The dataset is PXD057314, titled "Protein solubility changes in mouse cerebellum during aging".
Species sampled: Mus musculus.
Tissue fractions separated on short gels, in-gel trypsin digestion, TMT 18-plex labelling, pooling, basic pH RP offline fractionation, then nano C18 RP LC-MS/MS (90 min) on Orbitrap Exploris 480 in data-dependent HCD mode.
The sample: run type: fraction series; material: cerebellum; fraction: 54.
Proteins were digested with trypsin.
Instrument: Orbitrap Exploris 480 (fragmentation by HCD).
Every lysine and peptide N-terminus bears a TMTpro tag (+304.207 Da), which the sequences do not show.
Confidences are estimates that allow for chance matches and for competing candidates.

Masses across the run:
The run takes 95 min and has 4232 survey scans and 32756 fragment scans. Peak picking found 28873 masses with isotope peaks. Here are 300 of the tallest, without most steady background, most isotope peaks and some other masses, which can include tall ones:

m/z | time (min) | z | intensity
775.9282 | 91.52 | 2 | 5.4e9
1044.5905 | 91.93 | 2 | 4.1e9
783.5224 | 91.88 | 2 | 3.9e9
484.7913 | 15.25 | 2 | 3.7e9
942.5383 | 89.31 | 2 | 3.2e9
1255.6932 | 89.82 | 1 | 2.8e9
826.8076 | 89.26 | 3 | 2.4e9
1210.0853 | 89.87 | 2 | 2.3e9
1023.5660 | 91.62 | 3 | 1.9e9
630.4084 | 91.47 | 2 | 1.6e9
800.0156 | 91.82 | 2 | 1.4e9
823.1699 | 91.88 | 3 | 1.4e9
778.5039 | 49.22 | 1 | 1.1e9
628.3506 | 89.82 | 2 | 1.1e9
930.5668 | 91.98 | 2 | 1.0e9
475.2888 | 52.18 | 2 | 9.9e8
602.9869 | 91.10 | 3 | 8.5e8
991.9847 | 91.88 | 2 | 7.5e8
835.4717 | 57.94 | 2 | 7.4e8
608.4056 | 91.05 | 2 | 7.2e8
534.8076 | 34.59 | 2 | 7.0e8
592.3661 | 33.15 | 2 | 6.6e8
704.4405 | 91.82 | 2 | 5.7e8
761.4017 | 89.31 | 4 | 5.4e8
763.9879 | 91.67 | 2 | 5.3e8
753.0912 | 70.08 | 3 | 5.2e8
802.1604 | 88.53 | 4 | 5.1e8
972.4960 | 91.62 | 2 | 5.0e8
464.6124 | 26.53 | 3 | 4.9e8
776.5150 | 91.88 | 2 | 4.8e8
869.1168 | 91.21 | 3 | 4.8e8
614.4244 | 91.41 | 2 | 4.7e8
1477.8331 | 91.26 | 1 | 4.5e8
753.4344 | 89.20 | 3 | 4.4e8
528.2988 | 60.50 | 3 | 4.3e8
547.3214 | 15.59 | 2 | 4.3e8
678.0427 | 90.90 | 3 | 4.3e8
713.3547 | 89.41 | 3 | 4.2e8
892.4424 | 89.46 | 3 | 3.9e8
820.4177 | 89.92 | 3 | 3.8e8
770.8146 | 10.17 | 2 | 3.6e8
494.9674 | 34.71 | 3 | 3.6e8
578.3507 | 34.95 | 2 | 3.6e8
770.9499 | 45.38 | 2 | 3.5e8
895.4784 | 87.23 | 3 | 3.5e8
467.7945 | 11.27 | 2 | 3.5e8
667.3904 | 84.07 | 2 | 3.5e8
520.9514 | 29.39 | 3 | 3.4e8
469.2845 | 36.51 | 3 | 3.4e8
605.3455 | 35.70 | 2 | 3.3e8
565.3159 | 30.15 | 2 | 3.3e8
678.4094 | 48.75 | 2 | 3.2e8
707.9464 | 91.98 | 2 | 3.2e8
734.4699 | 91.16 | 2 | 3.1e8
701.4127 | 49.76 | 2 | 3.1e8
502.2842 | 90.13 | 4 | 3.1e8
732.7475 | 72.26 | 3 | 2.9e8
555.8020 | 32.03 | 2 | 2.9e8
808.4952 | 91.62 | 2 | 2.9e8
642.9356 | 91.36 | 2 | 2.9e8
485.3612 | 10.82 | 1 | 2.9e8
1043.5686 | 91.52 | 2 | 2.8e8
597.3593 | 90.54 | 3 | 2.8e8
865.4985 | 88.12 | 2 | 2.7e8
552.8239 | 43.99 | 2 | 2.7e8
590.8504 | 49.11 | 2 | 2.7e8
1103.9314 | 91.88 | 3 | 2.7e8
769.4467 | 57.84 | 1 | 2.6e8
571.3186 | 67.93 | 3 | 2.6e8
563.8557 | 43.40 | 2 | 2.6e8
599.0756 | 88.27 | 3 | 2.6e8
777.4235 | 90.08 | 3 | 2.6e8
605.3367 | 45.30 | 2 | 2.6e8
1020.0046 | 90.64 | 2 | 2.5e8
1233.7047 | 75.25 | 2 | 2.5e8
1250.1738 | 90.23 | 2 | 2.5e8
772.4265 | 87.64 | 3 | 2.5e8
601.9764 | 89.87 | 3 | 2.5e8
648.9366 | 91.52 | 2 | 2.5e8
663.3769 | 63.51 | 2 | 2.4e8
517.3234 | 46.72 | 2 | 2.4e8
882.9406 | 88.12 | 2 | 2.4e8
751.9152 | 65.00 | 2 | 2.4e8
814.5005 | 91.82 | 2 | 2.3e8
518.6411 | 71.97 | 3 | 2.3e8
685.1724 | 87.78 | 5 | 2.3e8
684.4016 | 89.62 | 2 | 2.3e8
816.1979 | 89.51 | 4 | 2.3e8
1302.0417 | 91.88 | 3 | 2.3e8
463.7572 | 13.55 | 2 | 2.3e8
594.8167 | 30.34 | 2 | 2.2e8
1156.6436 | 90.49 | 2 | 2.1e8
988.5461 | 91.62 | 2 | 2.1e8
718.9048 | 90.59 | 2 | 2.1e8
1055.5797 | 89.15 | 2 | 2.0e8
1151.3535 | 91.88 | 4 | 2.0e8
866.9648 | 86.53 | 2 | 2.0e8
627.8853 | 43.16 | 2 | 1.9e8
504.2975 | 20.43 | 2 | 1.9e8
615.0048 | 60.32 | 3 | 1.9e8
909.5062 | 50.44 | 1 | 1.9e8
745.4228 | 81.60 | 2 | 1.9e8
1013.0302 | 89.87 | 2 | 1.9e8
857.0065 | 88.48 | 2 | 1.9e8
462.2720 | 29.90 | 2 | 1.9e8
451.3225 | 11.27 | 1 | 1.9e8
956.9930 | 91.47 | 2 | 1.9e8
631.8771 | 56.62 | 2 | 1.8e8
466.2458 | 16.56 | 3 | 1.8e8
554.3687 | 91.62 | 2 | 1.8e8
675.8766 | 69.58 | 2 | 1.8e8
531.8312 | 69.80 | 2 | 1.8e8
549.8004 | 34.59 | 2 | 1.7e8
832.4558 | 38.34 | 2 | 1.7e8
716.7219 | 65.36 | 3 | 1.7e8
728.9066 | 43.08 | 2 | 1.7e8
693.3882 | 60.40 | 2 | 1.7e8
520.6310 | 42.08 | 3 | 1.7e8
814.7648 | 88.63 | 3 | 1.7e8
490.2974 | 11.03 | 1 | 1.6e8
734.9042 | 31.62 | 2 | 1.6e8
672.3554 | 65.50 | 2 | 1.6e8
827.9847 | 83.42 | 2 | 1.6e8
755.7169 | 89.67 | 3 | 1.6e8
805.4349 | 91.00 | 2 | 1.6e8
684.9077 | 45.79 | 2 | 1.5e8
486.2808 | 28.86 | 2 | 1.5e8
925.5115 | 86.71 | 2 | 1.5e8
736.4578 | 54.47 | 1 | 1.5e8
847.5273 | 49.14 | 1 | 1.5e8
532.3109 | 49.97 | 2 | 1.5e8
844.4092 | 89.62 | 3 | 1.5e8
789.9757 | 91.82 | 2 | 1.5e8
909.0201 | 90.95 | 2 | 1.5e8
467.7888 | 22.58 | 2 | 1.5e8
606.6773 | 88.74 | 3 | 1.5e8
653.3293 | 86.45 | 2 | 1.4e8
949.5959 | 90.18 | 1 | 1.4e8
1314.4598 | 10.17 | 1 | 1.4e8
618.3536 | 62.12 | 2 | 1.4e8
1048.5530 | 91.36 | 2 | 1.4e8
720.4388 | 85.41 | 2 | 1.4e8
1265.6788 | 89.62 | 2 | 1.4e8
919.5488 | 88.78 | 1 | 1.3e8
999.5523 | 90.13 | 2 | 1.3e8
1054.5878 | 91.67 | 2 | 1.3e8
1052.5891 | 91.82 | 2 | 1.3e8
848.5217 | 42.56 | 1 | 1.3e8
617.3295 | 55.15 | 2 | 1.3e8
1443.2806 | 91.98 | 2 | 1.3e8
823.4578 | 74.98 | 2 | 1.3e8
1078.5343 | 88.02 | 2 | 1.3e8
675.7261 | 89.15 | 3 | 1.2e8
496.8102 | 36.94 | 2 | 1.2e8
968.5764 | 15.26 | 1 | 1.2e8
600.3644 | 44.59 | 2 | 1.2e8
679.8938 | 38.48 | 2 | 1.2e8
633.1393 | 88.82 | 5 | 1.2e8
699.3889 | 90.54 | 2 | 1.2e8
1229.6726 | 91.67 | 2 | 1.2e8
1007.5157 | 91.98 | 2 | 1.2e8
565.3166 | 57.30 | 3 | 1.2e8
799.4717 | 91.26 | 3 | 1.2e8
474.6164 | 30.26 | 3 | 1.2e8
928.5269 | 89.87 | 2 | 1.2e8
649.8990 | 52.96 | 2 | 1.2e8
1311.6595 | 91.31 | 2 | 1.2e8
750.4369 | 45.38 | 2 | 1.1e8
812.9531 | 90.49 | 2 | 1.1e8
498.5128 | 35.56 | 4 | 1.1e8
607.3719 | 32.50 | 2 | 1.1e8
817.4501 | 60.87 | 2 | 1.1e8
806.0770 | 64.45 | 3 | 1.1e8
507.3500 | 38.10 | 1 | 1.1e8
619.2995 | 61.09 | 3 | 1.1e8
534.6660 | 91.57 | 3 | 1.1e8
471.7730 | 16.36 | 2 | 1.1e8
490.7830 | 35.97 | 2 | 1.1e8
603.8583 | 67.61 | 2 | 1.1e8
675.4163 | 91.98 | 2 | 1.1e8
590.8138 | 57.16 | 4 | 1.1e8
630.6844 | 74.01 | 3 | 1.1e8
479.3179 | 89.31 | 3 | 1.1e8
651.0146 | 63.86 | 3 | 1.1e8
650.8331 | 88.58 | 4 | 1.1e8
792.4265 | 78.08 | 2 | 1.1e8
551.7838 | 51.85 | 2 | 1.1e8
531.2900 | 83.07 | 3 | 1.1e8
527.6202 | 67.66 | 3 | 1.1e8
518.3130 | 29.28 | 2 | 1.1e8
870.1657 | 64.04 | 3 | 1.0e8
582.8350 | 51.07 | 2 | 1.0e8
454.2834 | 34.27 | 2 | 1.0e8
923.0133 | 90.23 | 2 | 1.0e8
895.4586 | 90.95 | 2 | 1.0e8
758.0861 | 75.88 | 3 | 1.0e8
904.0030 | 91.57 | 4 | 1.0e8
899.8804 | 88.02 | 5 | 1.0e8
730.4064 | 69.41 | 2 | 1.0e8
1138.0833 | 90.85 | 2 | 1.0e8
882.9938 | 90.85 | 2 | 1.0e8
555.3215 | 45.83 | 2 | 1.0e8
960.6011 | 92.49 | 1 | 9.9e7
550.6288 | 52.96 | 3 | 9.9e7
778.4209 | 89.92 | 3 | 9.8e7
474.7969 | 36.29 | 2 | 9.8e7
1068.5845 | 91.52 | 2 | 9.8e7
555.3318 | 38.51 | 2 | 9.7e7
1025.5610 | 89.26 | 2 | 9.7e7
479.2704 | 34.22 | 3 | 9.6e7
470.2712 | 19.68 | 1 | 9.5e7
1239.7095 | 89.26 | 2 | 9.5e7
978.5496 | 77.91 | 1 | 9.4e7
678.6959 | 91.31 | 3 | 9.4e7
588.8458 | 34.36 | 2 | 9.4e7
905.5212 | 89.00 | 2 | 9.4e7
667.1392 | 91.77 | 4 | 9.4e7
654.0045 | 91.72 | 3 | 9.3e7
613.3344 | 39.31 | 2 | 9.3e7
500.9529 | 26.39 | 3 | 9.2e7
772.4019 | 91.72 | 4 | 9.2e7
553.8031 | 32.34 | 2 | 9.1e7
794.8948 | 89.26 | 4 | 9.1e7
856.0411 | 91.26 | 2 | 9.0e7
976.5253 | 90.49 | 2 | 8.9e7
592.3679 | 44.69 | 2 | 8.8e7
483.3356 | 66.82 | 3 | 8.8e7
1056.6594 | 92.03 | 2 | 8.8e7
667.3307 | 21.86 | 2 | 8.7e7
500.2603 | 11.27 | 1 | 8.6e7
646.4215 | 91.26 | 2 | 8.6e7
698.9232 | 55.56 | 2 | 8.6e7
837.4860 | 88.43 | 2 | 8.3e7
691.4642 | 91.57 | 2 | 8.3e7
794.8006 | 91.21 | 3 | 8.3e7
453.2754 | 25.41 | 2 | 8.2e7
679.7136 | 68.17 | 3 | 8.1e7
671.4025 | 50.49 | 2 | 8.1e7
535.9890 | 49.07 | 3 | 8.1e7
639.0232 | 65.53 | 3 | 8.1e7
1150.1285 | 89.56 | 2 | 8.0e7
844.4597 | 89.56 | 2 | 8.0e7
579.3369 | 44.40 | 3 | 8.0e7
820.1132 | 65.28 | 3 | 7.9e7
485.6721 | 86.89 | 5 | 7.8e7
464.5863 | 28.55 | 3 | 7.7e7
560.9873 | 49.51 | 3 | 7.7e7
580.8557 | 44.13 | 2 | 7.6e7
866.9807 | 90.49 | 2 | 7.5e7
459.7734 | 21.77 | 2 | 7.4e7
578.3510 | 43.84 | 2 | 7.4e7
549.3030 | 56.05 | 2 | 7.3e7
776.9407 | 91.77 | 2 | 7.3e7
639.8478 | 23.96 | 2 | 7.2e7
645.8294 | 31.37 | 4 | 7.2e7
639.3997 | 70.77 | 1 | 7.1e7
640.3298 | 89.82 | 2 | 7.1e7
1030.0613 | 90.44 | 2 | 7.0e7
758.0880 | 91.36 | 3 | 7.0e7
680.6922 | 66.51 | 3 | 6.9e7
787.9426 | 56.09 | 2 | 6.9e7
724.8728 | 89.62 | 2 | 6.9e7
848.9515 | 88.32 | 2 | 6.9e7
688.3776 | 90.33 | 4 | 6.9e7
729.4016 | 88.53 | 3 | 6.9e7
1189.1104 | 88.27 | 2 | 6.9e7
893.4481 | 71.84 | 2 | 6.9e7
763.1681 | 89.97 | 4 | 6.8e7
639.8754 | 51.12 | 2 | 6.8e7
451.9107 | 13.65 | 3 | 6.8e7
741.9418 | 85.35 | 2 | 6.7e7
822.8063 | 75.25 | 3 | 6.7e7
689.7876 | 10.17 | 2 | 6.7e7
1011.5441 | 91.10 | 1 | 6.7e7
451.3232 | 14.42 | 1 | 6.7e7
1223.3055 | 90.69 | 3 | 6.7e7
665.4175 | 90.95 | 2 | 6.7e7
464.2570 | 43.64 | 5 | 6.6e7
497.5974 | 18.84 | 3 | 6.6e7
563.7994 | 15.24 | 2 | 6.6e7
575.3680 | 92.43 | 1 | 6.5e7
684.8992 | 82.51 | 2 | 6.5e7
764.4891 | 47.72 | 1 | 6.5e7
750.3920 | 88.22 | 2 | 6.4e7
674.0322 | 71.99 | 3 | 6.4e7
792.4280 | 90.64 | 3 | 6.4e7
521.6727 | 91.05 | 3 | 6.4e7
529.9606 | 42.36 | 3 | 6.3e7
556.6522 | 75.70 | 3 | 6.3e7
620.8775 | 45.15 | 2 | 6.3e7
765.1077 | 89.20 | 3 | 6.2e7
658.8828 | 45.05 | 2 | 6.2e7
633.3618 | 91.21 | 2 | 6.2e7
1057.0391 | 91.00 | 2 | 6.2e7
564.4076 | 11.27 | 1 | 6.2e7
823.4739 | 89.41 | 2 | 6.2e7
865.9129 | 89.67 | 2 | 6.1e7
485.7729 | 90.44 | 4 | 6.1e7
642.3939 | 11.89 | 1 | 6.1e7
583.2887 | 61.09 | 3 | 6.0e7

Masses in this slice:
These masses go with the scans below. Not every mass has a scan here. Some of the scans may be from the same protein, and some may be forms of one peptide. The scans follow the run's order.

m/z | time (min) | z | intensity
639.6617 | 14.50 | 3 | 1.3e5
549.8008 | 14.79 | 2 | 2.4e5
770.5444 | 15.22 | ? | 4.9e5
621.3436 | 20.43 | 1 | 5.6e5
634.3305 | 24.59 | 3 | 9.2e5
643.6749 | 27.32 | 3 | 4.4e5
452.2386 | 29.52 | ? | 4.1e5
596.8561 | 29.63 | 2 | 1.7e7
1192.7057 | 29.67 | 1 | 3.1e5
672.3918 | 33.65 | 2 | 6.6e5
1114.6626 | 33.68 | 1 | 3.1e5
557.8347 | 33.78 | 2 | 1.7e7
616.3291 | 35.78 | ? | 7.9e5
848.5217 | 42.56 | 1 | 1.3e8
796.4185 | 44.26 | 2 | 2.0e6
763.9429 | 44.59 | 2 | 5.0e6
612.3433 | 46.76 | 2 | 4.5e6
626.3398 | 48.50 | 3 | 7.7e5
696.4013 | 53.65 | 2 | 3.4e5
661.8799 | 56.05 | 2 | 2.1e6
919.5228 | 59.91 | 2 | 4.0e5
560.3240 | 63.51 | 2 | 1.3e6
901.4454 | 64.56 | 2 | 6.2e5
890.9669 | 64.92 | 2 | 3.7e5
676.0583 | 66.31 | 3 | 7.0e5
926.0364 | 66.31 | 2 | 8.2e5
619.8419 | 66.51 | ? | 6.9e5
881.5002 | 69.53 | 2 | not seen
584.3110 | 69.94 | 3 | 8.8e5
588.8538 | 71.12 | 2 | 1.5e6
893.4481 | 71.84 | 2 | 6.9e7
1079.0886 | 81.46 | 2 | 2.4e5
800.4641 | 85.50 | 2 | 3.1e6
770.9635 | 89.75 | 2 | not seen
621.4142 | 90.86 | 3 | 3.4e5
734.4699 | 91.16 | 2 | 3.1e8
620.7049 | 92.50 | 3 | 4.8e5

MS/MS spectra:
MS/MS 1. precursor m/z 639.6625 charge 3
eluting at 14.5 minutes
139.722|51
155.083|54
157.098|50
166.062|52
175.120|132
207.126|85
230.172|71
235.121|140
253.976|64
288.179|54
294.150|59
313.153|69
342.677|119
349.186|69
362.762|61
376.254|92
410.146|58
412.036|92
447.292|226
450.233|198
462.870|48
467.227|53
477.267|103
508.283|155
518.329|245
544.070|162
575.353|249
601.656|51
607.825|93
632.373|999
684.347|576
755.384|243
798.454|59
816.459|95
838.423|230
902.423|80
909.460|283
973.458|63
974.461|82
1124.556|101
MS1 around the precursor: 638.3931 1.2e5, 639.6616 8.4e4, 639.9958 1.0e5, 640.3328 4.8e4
Ions assigned: int GP 155.08; y1 175.12; int PH-CO 207.13; int PH 235.12; y5++ 294.15; int PSQ 313.15; y6++ 342.68; y3 349.19; b1 376.25; b2 447.29; y4 450.23; b3 518.33; b4 575.35; b5 632.37; y6 684.35; y7 755.38; b7-H2O 798.45; b7 816.46; y8-CH4SO 838.42; y8 902.42; y9-CH4SO 909.46; y9 973.46; y11-CH4SO 1124.56
Suggested sequence: AAAGGPSQAM[+15.9949]APHTSSR (prob. 99%)

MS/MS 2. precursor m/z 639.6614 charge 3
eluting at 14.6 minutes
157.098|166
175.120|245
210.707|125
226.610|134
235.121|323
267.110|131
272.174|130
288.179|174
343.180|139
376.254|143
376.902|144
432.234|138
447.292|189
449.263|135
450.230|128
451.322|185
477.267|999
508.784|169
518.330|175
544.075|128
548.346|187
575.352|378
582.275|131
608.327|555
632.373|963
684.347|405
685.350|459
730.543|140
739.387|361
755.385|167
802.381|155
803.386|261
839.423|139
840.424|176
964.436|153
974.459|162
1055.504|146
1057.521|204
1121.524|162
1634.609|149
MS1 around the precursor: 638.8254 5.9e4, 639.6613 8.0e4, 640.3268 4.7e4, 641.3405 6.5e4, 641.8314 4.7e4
The same precursor as scan 1 and at about the same time. The peaks in common include scan 1's b2, b3, b4, b5, y1, y4, y6 and y7.
Ions assigned: y1 175.12; b1 376.25; b2 447.29; y4 450.23; b3 518.33; b4 575.35; b5 632.37; y6 684.35; y7 755.39
Suggested sequence: AAAGGPSQAM[+15.9949]APHTSSR (prob. 99%)

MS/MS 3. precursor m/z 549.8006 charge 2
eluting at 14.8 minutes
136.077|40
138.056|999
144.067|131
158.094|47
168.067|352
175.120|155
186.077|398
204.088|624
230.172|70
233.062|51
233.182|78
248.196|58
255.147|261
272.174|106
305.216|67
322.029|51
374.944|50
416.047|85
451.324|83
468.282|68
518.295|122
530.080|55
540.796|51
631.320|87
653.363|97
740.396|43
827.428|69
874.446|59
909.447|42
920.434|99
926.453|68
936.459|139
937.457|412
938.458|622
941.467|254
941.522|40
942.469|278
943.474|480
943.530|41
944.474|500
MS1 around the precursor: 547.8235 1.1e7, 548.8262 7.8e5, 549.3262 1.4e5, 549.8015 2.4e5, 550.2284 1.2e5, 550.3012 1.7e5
Ions assigned: imm. Y 136.08; y1-NH3 158.09; y1 175.12; y2-NH3 255.15; y2 272.17; cleaved tag 305.22; b1 468.28; parent-H2O++ 540.80; y6 631.32; b3 653.36; b4 740.40; b5 827.43
Suggested sequence: YGQSSPR (prob. 90%)

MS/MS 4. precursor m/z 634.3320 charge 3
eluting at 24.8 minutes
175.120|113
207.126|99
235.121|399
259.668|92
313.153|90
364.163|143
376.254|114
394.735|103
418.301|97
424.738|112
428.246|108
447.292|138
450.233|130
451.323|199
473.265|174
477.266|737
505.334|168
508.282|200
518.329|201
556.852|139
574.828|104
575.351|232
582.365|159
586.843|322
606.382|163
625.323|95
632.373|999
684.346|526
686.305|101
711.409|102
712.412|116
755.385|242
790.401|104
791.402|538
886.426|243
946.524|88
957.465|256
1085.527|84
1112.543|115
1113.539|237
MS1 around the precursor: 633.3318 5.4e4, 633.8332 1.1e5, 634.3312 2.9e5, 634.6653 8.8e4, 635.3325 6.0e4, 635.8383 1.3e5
Compared with scan 2, this peptide measures about 15.99 Da lighter. Recurring here: that scan's b2, b3, b4, b5, y1, y4, y6 and y7.
Ions assigned: y1 175.12; int PH-CO 207.13; int PH 235.12; int PSQ 313.15; b1 376.25; b2 447.29; y4 450.23; b3 518.33; b4 575.35; b5 632.37; y6 684.35; y7 755.39; y8 886.43; y9 957.47; y10 1085.53
Suggested sequence: AAAGGPSQAMAPHTSSR (prob. 99%)

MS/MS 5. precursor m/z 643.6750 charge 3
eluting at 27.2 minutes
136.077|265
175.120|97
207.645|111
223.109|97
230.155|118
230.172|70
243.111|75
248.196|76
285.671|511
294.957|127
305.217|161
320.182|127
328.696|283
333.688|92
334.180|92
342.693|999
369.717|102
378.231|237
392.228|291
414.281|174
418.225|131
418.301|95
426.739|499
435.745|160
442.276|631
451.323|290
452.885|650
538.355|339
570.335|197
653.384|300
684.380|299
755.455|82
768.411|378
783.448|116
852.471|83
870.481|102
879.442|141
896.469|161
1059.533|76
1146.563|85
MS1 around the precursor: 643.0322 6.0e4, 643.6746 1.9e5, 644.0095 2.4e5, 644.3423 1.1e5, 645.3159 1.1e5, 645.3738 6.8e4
Ions assigned: imm. Y 136.08; int QN 243.11; b2++ 285.67; cleaved tag 305.22; b3-H2O++ 333.69; b3-NH3++ 334.18; b3++ 342.69; b4++ 392.23; a1 414.28; b5-H2O++ 426.74; b5++ 435.75; b1 442.28; y1 451.32; y2 538.36; b2 570.34; y3 653.38; b3 684.38; a4 755.46; y4 768.41; b4 783.45; b5-H2O 852.47; b5 870.48; y5-NH3 879.44; y5 896.47; y6 1059.53; y7 1146.56
Suggested sequence: HQNVSYQDDSK (prob. 99%)

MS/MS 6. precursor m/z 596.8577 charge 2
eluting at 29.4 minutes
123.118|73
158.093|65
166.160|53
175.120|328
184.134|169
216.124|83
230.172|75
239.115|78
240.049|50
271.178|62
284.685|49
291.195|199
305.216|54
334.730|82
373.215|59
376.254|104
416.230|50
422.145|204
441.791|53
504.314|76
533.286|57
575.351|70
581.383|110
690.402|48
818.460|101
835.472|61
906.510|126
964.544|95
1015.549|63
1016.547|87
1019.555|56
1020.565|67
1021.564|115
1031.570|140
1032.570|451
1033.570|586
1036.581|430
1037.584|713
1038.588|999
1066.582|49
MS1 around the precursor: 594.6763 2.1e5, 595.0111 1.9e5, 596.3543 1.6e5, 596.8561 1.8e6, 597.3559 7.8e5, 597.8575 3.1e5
Ions assigned: y1-NH3 158.09; y1 175.12; y2-NH3 271.18; cleaved tag 305.22; b1 376.25; b2 504.31; b3 575.35
Suggested sequence: AQATSAALR (prob. 90%)

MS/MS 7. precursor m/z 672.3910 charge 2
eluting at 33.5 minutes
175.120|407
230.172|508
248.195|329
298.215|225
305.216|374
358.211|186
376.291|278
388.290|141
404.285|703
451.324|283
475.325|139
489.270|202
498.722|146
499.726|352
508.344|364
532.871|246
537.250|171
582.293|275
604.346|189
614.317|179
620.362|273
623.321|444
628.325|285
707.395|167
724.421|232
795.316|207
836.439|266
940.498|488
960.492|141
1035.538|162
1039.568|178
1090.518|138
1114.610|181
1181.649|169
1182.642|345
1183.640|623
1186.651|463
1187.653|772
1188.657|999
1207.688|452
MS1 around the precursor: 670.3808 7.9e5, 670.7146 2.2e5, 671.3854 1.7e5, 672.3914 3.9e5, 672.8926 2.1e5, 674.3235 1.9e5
Ions assigned: cleaved tag 305.22; a1 376.29; b1 404.29; y1 451.32; y2 508.34; b3 620.36; b4 707.40; y4 724.42; b5 836.44; y6 940.50
Suggested sequence: VSESEGK (prob. 99%)

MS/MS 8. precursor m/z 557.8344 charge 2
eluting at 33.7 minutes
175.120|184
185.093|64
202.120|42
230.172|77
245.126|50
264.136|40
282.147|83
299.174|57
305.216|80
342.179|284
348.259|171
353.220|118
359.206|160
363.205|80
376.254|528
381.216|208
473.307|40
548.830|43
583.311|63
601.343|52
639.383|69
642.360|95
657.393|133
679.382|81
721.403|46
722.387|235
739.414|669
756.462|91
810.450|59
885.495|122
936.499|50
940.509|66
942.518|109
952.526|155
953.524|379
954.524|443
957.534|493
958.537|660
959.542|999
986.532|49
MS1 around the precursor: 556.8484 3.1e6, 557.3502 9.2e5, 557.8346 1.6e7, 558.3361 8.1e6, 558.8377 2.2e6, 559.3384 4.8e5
Ions assigned: y1 175.12; y2-NH3 245.13; int PPS-H2O 264.14; int PPS 282.15; cleaved tag 305.22; y3-NH3 342.18; a1 348.26; y3 359.21; b1 376.25; int PPSV 381.22; b2 473.31; parent-H2O++ 548.83; b4-H2O 639.38; y6 642.36; b4 657.39; y7-H2O 721.40; y7-NH3 722.39; y7 739.41; b5 756.46
Suggested sequence: APPSVPSR (prob. 99%)

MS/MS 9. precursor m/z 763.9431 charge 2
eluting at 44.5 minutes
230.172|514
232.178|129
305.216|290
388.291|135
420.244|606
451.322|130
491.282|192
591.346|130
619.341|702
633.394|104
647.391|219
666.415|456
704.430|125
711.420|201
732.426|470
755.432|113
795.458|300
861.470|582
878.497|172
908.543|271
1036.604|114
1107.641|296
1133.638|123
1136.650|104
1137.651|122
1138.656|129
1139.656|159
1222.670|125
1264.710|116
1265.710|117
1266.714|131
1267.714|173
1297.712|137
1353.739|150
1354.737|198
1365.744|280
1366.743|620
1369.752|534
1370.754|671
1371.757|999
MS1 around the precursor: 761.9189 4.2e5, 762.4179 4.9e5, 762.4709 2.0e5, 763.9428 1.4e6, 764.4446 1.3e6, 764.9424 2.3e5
Ions assigned: cleaved tag 305.22; b1 420.24; b2 491.28; a3 591.35; b3 619.34; b6++ 647.39; y3 666.42; a4 704.43; b7++ 711.42; b4 732.43; parent-NH3++ 755.43; y4 795.46; b5 861.47; y5 908.54; y6 1036.60; y7 1107.64
Suggested sequence: DAQLEKQS (prob. 99%)

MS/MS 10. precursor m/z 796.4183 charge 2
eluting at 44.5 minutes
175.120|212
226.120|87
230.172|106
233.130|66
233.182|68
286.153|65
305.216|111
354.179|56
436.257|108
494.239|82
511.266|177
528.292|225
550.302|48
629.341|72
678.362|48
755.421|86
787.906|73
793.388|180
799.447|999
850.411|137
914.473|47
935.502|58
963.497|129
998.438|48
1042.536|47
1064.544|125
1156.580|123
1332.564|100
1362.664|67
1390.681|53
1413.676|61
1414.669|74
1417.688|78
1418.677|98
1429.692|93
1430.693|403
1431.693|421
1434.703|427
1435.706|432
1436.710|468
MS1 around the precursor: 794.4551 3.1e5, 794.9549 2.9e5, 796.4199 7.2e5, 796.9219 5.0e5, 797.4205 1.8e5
Ions assigned: y1 175.12; int PQ 226.12; y2-NH3 286.15; cleaved tag 305.22; int PQQ 354.18; b1 436.26; y4-NH3 511.27; y4 528.29; b2 550.30; y5 629.34; b3 678.36; parent-NH3++ 787.91; b4 793.39; y7 799.45; b5 850.41; y8 914.47; a6 935.50; b6 963.50; y9 1042.54; b7 1064.54; y10 1156.58
Suggested sequence: MNQDGLTPQQR (prob. 99%)

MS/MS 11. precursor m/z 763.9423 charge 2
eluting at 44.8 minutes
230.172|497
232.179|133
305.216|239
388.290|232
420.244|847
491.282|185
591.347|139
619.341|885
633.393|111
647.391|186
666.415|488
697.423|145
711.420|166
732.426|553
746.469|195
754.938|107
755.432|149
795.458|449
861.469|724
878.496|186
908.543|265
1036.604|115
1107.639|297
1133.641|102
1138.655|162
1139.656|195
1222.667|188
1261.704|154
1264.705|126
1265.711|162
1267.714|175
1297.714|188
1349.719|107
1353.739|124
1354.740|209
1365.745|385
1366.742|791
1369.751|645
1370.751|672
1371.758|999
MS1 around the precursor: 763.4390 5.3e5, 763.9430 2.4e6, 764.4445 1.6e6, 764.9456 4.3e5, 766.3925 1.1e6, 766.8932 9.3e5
The same precursor as scan 9 and at about the same time. Shared peaks include that scan's b5, b6++, b7++, y3, y4, y5, y6 and y7.
Ions assigned: cleaved tag 305.22; b1 420.24; b2 491.28; a3 591.35; b3 619.34; b6++ 647.39; y3 666.42; b7++ 711.42; b4 732.43; parent-H2O++ 754.94; parent-NH3++ 755.43; y4 795.46; b5 861.47; y5 908.54; y6 1036.60; y7 1107.64
Suggested sequence: DAQLEKQS (prob. 99%)

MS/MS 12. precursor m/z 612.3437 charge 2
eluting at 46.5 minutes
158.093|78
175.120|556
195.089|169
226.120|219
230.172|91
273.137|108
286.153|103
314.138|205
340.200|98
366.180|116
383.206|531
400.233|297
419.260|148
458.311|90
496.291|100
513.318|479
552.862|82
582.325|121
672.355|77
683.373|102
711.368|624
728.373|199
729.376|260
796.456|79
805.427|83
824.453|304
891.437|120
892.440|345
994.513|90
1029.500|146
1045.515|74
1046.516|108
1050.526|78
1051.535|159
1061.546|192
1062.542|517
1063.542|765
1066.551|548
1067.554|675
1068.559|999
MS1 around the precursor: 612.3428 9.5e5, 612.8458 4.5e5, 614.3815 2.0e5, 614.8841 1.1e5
Ions assigned: y1-NH3 158.09; y1 175.12; y2-NH3 286.15; y3-NH3 383.21; y3 400.23; b1 419.26; y4-NH3 496.29; y4 513.32; b2 582.33; a3 683.37; b3 711.37; a4 796.46; y6 805.43; b4 824.45
Suggested sequence: NYELPQR (prob. 99%)

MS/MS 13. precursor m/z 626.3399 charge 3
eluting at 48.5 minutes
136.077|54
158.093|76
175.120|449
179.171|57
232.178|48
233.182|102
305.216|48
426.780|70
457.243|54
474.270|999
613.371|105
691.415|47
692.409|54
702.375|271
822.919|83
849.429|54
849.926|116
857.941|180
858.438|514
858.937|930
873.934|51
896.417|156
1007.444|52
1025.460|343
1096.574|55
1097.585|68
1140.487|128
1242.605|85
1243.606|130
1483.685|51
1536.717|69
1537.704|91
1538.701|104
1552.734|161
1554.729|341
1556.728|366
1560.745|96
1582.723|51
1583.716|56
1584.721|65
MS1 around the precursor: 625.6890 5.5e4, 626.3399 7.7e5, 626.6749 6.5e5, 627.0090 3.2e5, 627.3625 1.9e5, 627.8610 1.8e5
Ions assigned: imm. Y 136.08; y1-NH3 158.09; y1 175.12; cleaved tag 305.22; b2++ 426.78; y4-NH3 457.24; y4 474.27; b7++ 702.38; y8 896.42; y9-H2O 1007.44; y9 1025.46; y10 1140.49
Suggested sequence: KDEGSYDLGER (prob. 99%)

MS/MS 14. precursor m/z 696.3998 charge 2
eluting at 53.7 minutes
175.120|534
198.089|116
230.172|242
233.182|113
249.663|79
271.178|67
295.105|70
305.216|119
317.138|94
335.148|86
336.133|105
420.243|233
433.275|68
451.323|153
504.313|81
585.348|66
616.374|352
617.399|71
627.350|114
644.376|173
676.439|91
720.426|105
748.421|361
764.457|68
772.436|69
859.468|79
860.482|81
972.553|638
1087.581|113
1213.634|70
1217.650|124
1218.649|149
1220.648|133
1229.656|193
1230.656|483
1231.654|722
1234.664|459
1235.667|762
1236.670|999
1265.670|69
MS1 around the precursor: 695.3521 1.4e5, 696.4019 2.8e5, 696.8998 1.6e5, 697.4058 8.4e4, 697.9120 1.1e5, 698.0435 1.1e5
Ions assigned: y1 175.12; y2-NH3 271.18; cleaved tag 305.22; b1 420.24; y6-NH3 627.35; y6 644.38; a4 720.43; b4 748.42; y7 772.44; y8 859.47; y9 972.55
Suggested sequence: DISQPASTLR (prob. 99%)

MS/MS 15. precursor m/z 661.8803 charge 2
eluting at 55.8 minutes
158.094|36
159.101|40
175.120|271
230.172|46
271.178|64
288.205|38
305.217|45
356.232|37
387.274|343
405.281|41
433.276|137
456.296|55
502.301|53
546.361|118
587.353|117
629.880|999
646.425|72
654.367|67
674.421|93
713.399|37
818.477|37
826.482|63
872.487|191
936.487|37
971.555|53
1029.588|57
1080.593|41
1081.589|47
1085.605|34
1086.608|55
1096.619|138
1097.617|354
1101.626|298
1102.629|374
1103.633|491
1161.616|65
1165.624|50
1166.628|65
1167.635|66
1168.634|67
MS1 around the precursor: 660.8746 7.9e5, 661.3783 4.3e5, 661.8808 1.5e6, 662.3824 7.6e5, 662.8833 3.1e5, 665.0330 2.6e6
Ions assigned: y1-NH3 158.09; y1 175.12; y2-NH3 271.18; y2 288.21; cleaved tag 305.22; y3 387.27; a1 405.28; b1 433.28; y4 502.30; b2 546.36; parent-CH4SO++ 629.88; a3 646.43; b3 674.42; y6-CH4SO 713.40; y7-CH4SO 826.48; b5-CH4SO 872.49; b5 936.49; b6-CH4SO 971.56
Suggested sequence: QLQM[+15.9949]DVIR (prob. 99%)

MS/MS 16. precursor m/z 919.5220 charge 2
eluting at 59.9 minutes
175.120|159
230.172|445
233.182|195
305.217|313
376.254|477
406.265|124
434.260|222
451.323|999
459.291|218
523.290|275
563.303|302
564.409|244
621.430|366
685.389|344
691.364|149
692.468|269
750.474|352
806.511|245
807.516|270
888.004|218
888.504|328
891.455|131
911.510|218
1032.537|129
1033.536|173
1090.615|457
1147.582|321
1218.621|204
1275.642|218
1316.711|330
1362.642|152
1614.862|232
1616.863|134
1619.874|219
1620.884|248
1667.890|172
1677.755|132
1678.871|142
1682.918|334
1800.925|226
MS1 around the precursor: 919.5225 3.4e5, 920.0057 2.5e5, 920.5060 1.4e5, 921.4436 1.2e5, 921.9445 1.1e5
Ions assigned: cleaved tag 305.22; a1 406.27; b1 434.26; y1 451.32; b2 563.30; y2 564.41; y3 621.43; b3 691.36; y4 692.47; y5 806.51; b6 1032.54
Suggested sequence: EEQNNINAGIK (prob. 99%)

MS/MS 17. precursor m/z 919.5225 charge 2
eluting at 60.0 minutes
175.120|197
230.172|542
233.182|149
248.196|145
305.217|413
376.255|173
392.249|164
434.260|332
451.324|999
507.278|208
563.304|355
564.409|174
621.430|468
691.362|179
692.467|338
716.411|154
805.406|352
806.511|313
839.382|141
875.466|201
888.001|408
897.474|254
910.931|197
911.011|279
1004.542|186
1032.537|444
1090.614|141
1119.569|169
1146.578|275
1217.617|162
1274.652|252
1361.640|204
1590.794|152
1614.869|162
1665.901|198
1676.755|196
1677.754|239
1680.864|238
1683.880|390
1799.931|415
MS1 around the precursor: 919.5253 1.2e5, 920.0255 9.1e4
The same precursor as scan 16 and at about the same time. Recurring here: scan 16's b2, b3, b6, y1, y2, y3, y4 and y5.
Ions assigned: cleaved tag 305.22; b1 434.26; y1 451.32; b2 563.30; y2 564.41; y3 621.43; b3 691.36; y4 692.47; b4 805.41; y5 806.51; parent-NH3++ 911.01; a6 1004.54; b6 1032.54; b7 1146.58; b8 1217.62
Suggested sequence: EEQNNINAGIK (prob. 99%)

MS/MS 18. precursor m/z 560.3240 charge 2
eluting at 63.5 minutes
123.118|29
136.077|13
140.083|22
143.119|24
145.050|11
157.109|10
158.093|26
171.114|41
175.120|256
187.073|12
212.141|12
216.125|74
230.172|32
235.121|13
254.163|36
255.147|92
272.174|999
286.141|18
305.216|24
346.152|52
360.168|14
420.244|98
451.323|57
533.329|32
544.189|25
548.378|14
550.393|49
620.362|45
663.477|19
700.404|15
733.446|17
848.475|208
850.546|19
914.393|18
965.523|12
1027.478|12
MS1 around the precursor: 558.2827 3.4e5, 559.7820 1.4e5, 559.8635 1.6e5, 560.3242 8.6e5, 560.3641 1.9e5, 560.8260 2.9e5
Ions assigned: y1-H2O 157.11; y1-NH3 158.09; y1 175.12; y2-H2O 254.16; y2-NH3 255.15; y2 272.17; cleaved tag 305.22; b1 420.24; b2 533.33; b3 620.36; y6 700.40; b4 733.45; b5 848.48
Suggested sequence: DLSLDPR (prob. 98%)

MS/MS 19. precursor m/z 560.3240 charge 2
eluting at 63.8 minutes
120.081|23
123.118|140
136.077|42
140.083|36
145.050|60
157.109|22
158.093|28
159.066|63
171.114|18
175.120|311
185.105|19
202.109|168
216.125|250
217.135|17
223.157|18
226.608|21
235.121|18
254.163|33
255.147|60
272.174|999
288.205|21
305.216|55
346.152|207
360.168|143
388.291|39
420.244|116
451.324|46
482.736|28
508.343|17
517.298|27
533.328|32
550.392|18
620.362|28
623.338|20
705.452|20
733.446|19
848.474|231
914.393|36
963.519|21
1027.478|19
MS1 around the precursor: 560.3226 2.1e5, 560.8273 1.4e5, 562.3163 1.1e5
Same precursor as scan 18 and at about the same time. Recurring here: scan 18's b1, b2, b3, b4, b5, y1 and y2.
Ions assigned: y1-H2O 157.11; y1-NH3 158.09; y1 175.12; y2-H2O 254.16; y2-NH3 255.15; y2 272.17; cleaved tag 305.22; b1 420.24; b2 533.33; b3 620.36; a4 705.45; b4 733.45; b5 848.47
Suggested sequence: DLSLDPR (prob. 98%)

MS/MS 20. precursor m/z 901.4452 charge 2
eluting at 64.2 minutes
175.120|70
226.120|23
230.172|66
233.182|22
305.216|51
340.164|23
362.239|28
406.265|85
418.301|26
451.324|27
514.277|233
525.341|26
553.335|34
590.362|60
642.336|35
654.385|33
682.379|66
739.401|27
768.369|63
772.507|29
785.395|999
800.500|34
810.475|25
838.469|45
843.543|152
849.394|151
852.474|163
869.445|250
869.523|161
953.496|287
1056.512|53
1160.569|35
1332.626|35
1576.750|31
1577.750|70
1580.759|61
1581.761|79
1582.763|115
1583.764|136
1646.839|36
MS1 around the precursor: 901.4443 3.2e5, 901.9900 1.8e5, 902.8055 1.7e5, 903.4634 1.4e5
Ions assigned: y1 175.12; cleaved tag 305.22; int PQN 340.16; b1 406.27; a2 525.34; b2 553.34; a3 654.39; b3 682.38; b4 739.40; y7-CH4SO 785.40; a5 810.48; b5 838.47; y7 849.39; parent-CH4SO++ 869.45; b6 953.50; y10-CH4SO 1056.51; y12-CH4SO 1332.63
Suggested sequence: TFEGVDPQNTSM[+15.9949]R (prob. 99%)

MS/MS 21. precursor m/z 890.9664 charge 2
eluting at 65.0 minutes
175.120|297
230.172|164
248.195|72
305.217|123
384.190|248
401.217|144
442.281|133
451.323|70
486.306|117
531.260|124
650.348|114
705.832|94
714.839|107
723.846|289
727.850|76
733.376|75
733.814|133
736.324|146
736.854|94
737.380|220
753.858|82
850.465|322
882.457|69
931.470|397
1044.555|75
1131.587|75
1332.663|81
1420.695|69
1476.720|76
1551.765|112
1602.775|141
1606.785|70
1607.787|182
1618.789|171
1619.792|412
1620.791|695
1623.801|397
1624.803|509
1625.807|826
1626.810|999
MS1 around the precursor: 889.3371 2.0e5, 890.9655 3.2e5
Ions assigned: y1 175.12; cleaved tag 305.22; y3-NH3 384.19; y3 401.22; y4-NH3 531.26; b4 650.35; b5 737.38; b6 850.47; parent-NH3++ 882.46; y8 931.47; y9 1044.56; y10 1131.59; y12 1332.66
Suggested sequence: GSSNSLPSQAFPER (prob. 90%)

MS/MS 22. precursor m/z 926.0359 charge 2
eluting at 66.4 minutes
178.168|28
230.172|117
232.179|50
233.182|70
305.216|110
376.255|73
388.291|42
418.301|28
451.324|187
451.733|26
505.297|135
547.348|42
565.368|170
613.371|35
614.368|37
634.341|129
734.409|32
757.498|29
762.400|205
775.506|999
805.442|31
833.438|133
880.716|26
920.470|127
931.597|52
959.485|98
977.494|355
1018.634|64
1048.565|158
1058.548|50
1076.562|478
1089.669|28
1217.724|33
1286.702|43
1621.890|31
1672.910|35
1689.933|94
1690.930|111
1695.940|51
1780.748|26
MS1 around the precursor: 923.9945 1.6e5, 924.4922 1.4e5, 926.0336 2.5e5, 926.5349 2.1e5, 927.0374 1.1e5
Ions assigned: cleaved tag 305.22; b1 376.26; y1 451.32; b2 505.30; y2 565.37; b3 634.34; a4 734.41; y4-H2O 757.50; b4 762.40; y4 775.51; a5 805.44; b5 833.44; b6 920.47; y6 931.60; b7-H2O 959.49; b7 977.49; y7 1018.63; a8 1048.57; b8-H2O 1058.55; b8 1076.56; y8 1089.67; y9 1217.72; b10 1286.70
Suggested sequence: AEEQASGVPINK (prob. 99%)

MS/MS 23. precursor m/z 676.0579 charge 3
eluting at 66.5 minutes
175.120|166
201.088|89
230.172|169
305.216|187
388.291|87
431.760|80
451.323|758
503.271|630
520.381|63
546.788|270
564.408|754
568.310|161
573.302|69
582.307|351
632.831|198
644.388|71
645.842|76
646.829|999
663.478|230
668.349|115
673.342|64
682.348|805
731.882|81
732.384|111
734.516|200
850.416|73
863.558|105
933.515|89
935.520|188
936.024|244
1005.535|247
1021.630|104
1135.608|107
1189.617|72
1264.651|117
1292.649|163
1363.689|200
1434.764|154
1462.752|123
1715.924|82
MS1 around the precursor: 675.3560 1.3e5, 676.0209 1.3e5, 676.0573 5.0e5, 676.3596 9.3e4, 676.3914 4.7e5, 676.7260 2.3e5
Ions assigned: int AE 201.09; cleaved tag 305.22; y1 451.32; b6++ 503.27; b7++ 546.79; y2 564.41; b8-H2O++ 573.30; b8++ 582.31; b9++ 646.83; y3 663.48; b10-H2O++ 673.34; b10++ 682.35; b11++ 731.88; b11++ isotope 732.38; y4 734.52; y5 863.56; b6 1005.54; y7 1021.63; a9 1264.65; b9 1292.65; b10 1363.69; a11 1434.76; b11 1462.75
Suggested sequence: RSENVDSAEAVLK (prob. 99%)

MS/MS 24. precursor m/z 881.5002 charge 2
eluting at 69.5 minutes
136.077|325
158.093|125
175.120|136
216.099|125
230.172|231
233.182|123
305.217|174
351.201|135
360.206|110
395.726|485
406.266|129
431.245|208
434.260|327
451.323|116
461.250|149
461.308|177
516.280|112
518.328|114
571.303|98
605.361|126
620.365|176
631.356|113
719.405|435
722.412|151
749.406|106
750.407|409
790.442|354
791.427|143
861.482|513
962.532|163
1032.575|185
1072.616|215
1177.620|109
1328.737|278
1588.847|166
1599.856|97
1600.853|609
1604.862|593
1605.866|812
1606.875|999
Ions assigned: y1-NH3 158.09; y1 175.12; cleaved tag 305.22; a1 406.27; b1 434.26; y5 461.25; y7 631.36; b4 791.43; b6 1032.58; y11 1072.62; y13 1328.74
Suggested sequence: EQQTLQVAVATGGR (prob. 99%)
Likely interfering peptide: GVGSNAATSQMAGGYS, 2+, precursor 881.43. Ions: b2 461.31; b3 518.33; b4 605.36; b5 719.41; b6 790.44; b7 861.48; b8 962.53; b10 1177.62

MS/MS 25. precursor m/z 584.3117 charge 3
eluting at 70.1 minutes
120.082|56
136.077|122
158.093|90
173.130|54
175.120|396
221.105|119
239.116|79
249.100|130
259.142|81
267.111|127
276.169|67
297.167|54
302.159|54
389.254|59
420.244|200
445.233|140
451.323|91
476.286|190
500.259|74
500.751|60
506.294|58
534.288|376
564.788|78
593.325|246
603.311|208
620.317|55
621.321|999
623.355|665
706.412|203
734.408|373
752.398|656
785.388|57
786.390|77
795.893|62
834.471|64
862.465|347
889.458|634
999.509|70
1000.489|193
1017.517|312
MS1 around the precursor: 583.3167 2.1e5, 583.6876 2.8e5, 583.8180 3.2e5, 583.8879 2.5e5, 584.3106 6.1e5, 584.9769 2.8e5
Ions assigned: imm. F 120.08; y1-NH3 158.09; y1 175.12; int HE-CO 239.12; int HE-H2O 249.10; y2-NH3 259.14; int HE 267.11; y2 276.17; y3 389.25; b1 420.24; y7++ 445.23; y4 476.29; y8-NH3++ 500.75; a2 506.29; b2 534.29; b7++ 564.79; a3 593.33; b3-H2O 603.31; b3 621.32; y5 623.36; a4 706.41; b4 734.41; y6 752.40; a5 834.47; b5 862.47; y7 889.46; y8-NH3 1000.49; y8 1017.52
Suggested sequence: DNSIQHEFSLTR (prob. 99%)

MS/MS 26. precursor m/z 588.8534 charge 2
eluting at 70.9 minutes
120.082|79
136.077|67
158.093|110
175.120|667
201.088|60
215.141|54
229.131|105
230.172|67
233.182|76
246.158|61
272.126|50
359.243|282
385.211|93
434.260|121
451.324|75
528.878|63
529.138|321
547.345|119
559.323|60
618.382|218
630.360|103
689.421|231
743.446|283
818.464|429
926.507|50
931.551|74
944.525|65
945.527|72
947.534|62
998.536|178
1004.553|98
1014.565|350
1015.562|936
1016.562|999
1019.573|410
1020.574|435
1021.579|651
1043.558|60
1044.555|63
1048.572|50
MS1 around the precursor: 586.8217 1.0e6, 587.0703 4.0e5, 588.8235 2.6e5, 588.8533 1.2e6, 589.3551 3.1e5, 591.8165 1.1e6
Ions assigned: y1-NH3 158.09; y1 175.12; y2-NH3 229.13; y2 246.16; int AAE 272.13; y3 359.24; int LAAE 385.21; b1 434.26; b2 547.35; y5 559.32; b3 618.38; y6 630.36; b4 689.42; y7 743.45; b5 818.46; b6 931.55
Suggested sequence: ELAAELAR (prob. 99%)

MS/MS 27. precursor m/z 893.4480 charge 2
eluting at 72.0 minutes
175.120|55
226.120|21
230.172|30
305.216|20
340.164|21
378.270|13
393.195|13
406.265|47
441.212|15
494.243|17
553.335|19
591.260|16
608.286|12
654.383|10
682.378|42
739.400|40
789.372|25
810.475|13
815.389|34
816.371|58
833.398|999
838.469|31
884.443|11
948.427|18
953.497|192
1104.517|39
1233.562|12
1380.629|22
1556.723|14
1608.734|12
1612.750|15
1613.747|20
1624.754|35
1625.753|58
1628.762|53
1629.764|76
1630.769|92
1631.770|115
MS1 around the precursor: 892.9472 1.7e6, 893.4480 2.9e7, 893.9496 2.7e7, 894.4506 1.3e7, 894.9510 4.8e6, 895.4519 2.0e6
Against scan 20, the neutral mass is about 15.99 Da lighter. Recurring here: that scan's b1, b2, b3, b4, b5, b6 and y1. Shifted by that mass: scan 20's y7 to 833.40.
Ions assigned: y1 175.12; int PQ 226.12; cleaved tag 305.22; int PQN 340.16; a1 378.27; y3 393.20; b1 406.27; int PQNT 441.21; y4 494.24; b2 553.34; y5-NH3 591.26; y5 608.29; a3 654.38; b3 682.38; b4 739.40; a5 810.48; y7-H2O 815.39; y7-NH3 816.37; y7 833.40; b5 838.47; parent-H2O++ 884.44; y8 948.43; b6 953.50; y10 1104.52; y11 1233.56; y12 1380.63
Suggested sequence: TFEGVDPQNTSMR (prob. 99%)

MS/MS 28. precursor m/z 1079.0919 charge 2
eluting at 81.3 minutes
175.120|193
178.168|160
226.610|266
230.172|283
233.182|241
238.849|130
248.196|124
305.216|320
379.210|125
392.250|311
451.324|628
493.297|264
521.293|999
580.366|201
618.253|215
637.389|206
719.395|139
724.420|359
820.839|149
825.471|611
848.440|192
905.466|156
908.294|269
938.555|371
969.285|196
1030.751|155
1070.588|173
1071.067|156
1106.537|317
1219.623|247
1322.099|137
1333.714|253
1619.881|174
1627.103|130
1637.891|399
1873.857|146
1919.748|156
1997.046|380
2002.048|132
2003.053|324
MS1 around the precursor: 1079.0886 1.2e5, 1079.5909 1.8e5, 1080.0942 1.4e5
Ions assigned: cleaved tag 305.22; b1 392.25; y1 451.32; a2 493.30; b2 521.29; y2 580.37; y3 637.39; b4 719.40; y4 724.42; y5 825.47; b5 848.44; b6 905.47; y6 938.56; b8 1106.54; b9 1219.62
Suggested sequence: SEPTEGSNLLTSGEK (prob. 99%)

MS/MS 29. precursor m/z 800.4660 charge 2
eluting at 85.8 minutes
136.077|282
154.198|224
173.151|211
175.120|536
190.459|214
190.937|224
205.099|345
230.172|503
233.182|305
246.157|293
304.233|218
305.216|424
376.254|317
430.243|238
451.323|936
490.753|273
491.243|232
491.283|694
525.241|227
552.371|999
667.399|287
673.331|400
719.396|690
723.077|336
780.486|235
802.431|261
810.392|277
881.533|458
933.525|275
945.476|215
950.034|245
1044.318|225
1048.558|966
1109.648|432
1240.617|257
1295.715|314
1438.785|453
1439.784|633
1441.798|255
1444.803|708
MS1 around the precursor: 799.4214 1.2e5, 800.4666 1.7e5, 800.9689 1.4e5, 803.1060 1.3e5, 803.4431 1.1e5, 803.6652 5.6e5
Ions assigned: cleaved tag 305.22; b1 376.25; y1 451.32; b2 491.28; y2 552.37; y3 667.40; b4 719.40; y4 780.49; b5-H2O 802.43; y5 881.53; b6 933.53; b7 1048.56; y7 1109.65
Suggested sequence: ADLDTLDTK (prob. 99%)

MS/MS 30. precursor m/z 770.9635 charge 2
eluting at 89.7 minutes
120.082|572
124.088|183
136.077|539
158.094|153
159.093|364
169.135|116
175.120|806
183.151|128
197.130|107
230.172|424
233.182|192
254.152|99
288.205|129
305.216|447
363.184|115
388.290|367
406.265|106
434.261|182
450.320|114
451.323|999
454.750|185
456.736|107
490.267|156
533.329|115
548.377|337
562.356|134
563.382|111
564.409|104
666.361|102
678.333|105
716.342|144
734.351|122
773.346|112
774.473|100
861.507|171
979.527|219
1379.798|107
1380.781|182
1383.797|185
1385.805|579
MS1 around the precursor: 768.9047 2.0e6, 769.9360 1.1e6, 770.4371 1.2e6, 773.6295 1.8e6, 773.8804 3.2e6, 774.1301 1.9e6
Ions assigned: cleaved tag 305.22; a1 406.27; b1 434.26; y1 451.32; b3 678.33
Suggested sequence: EDELSLVK (prob. 90%)

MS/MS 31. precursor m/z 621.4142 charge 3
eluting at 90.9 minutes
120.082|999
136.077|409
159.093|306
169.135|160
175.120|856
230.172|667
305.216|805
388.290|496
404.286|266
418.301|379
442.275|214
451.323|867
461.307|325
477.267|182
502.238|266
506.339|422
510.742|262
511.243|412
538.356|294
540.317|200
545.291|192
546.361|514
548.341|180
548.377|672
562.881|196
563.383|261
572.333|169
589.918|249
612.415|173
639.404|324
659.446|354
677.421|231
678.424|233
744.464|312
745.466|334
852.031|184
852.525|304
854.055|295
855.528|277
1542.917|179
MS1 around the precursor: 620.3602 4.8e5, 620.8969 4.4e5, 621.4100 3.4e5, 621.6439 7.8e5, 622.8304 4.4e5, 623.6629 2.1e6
Ions assigned: cleaved tag 305.22; y1 451.32; b6++ 506.34; y2 538.36; b7++ 562.88; b7++ isotope 563.38; b8++ 612.42; y3 639.40
Suggested sequence: RPLVLQLVTSK (prob. 99%)

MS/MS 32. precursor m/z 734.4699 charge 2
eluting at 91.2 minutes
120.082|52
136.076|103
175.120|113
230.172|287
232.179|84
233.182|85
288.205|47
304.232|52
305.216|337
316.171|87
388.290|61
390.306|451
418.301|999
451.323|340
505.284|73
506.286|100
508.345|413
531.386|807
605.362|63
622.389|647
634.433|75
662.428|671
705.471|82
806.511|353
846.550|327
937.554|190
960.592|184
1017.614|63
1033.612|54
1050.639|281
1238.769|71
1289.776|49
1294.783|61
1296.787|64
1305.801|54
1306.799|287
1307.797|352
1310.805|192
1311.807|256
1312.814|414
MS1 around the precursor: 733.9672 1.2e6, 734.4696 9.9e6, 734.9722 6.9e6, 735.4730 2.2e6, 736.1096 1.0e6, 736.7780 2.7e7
Ions assigned: cleaved tag 305.22; int LMA 316.17; a1 390.31; b1 418.30; y1 451.32; y2 508.35; b2 531.39; y3-NH3 605.36; y3 622.39; a3 634.43; b3 662.43; y5 806.51; b5 846.55; y6 937.55; b6 960.59; b7 1017.61; y7-NH3 1033.61; y7 1050.64
Suggested sequence: ILMAINGK (prob. 99%)

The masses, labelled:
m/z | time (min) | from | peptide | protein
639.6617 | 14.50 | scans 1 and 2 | AAAGGPSQAM[+15.9949]APHTSSR | Ppip5k2
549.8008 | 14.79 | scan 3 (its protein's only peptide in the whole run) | YGQSSPR | Nav1 (rests on one peptide)
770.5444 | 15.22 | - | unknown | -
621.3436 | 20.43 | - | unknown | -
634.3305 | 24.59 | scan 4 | AAAGGPSQAMAPHTSSR | Ppip5k2
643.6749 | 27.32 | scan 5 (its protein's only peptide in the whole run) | HQNVSYQDDSK | Aasdhppt (rests on one peptide)
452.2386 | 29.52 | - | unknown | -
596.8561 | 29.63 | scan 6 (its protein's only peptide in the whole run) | AQATSAALR | Slc6a5 (rests on one peptide)
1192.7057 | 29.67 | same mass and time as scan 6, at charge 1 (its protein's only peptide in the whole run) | AQATSAALR | Slc6a5 (rests on one peptide)
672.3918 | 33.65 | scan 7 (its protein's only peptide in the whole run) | VSESEGK | Osbpl11 (rests on one peptide)
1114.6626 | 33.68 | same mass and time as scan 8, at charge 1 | APPSVPSR | Dnm3
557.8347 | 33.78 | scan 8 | APPSVPSR | Dnm3
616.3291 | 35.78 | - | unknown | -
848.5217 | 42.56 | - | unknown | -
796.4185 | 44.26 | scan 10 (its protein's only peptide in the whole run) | MNQDGLTPQQR | Hpcal4 (rests on one peptide)
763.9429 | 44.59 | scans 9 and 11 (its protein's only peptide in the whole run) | DAQLEKQS | Exog (rests on one peptide)
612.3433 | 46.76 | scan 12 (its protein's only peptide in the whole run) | NYELPQR | Odr4 (rests on one peptide)
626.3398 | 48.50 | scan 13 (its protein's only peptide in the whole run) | KDEGSYDLGER | Sdc2 (rests on one peptide)
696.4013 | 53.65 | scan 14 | DISQPASTLR | Dnmbp
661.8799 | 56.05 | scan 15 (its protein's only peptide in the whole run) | QLQM[+15.9949]DVIR | Twf1 (rests on one peptide)
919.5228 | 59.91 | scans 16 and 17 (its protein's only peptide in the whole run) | EEQNNINAGIK | Zfyve16 (rests on one peptide)
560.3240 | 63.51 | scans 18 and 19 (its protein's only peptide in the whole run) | DLSLDPR | Lrp1b (rests on one peptide)
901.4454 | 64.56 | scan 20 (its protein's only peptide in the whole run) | TFEGVDPQNTSM[+15.9949]R | Gdi1 (rests on one peptide)
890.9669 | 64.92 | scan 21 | GSSNSLPSQAFPER | Dnmbp
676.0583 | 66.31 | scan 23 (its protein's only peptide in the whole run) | RSENVDSAEAVLK | Cntnap4 (rests on one peptide)
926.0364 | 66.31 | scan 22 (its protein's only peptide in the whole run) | AEEQASGVPINK | St18 (rests on one peptide)
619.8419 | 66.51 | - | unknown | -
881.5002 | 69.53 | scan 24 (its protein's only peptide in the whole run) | EQQTLQVAVATGGR | Hk3 (rests on one peptide)
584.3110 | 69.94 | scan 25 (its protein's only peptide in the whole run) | DNSIQHEFSLTR | Thy1 (rests on one peptide)
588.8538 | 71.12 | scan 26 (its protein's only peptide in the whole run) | ELAAELAR | Map3k5 (rests on one peptide)
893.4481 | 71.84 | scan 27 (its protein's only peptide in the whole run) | TFEGVDPQNTSMR | Gdi1 (rests on one peptide)
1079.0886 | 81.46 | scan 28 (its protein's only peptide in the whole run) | SEPTEGSNLLTSGEK | Slc9b2 (rests on one peptide)
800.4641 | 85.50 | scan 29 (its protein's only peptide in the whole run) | ADLDTLDTK | Champ1 (rests on one peptide)
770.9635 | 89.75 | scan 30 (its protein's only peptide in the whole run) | EDELSLVK | Nck2 (rests on one peptide)
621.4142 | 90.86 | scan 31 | RPLVLQLVTSK | Dnm3
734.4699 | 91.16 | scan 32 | ILMAINGK | Pgrmc1
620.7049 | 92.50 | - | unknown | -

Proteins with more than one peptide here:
- Scans 8 and 31: 2 peptides of Dynamin-3 (Dnm3, Q8BZ98). These scans cover residues 67-77 and 835-842 of its 863 residues.
- Scans 14 and 21: 2 peptides of Dynamin-binding protein (Dnmbp, Q6TXD4). These scans cover residues 590-603 and 1457-1466 of its 1580 residues.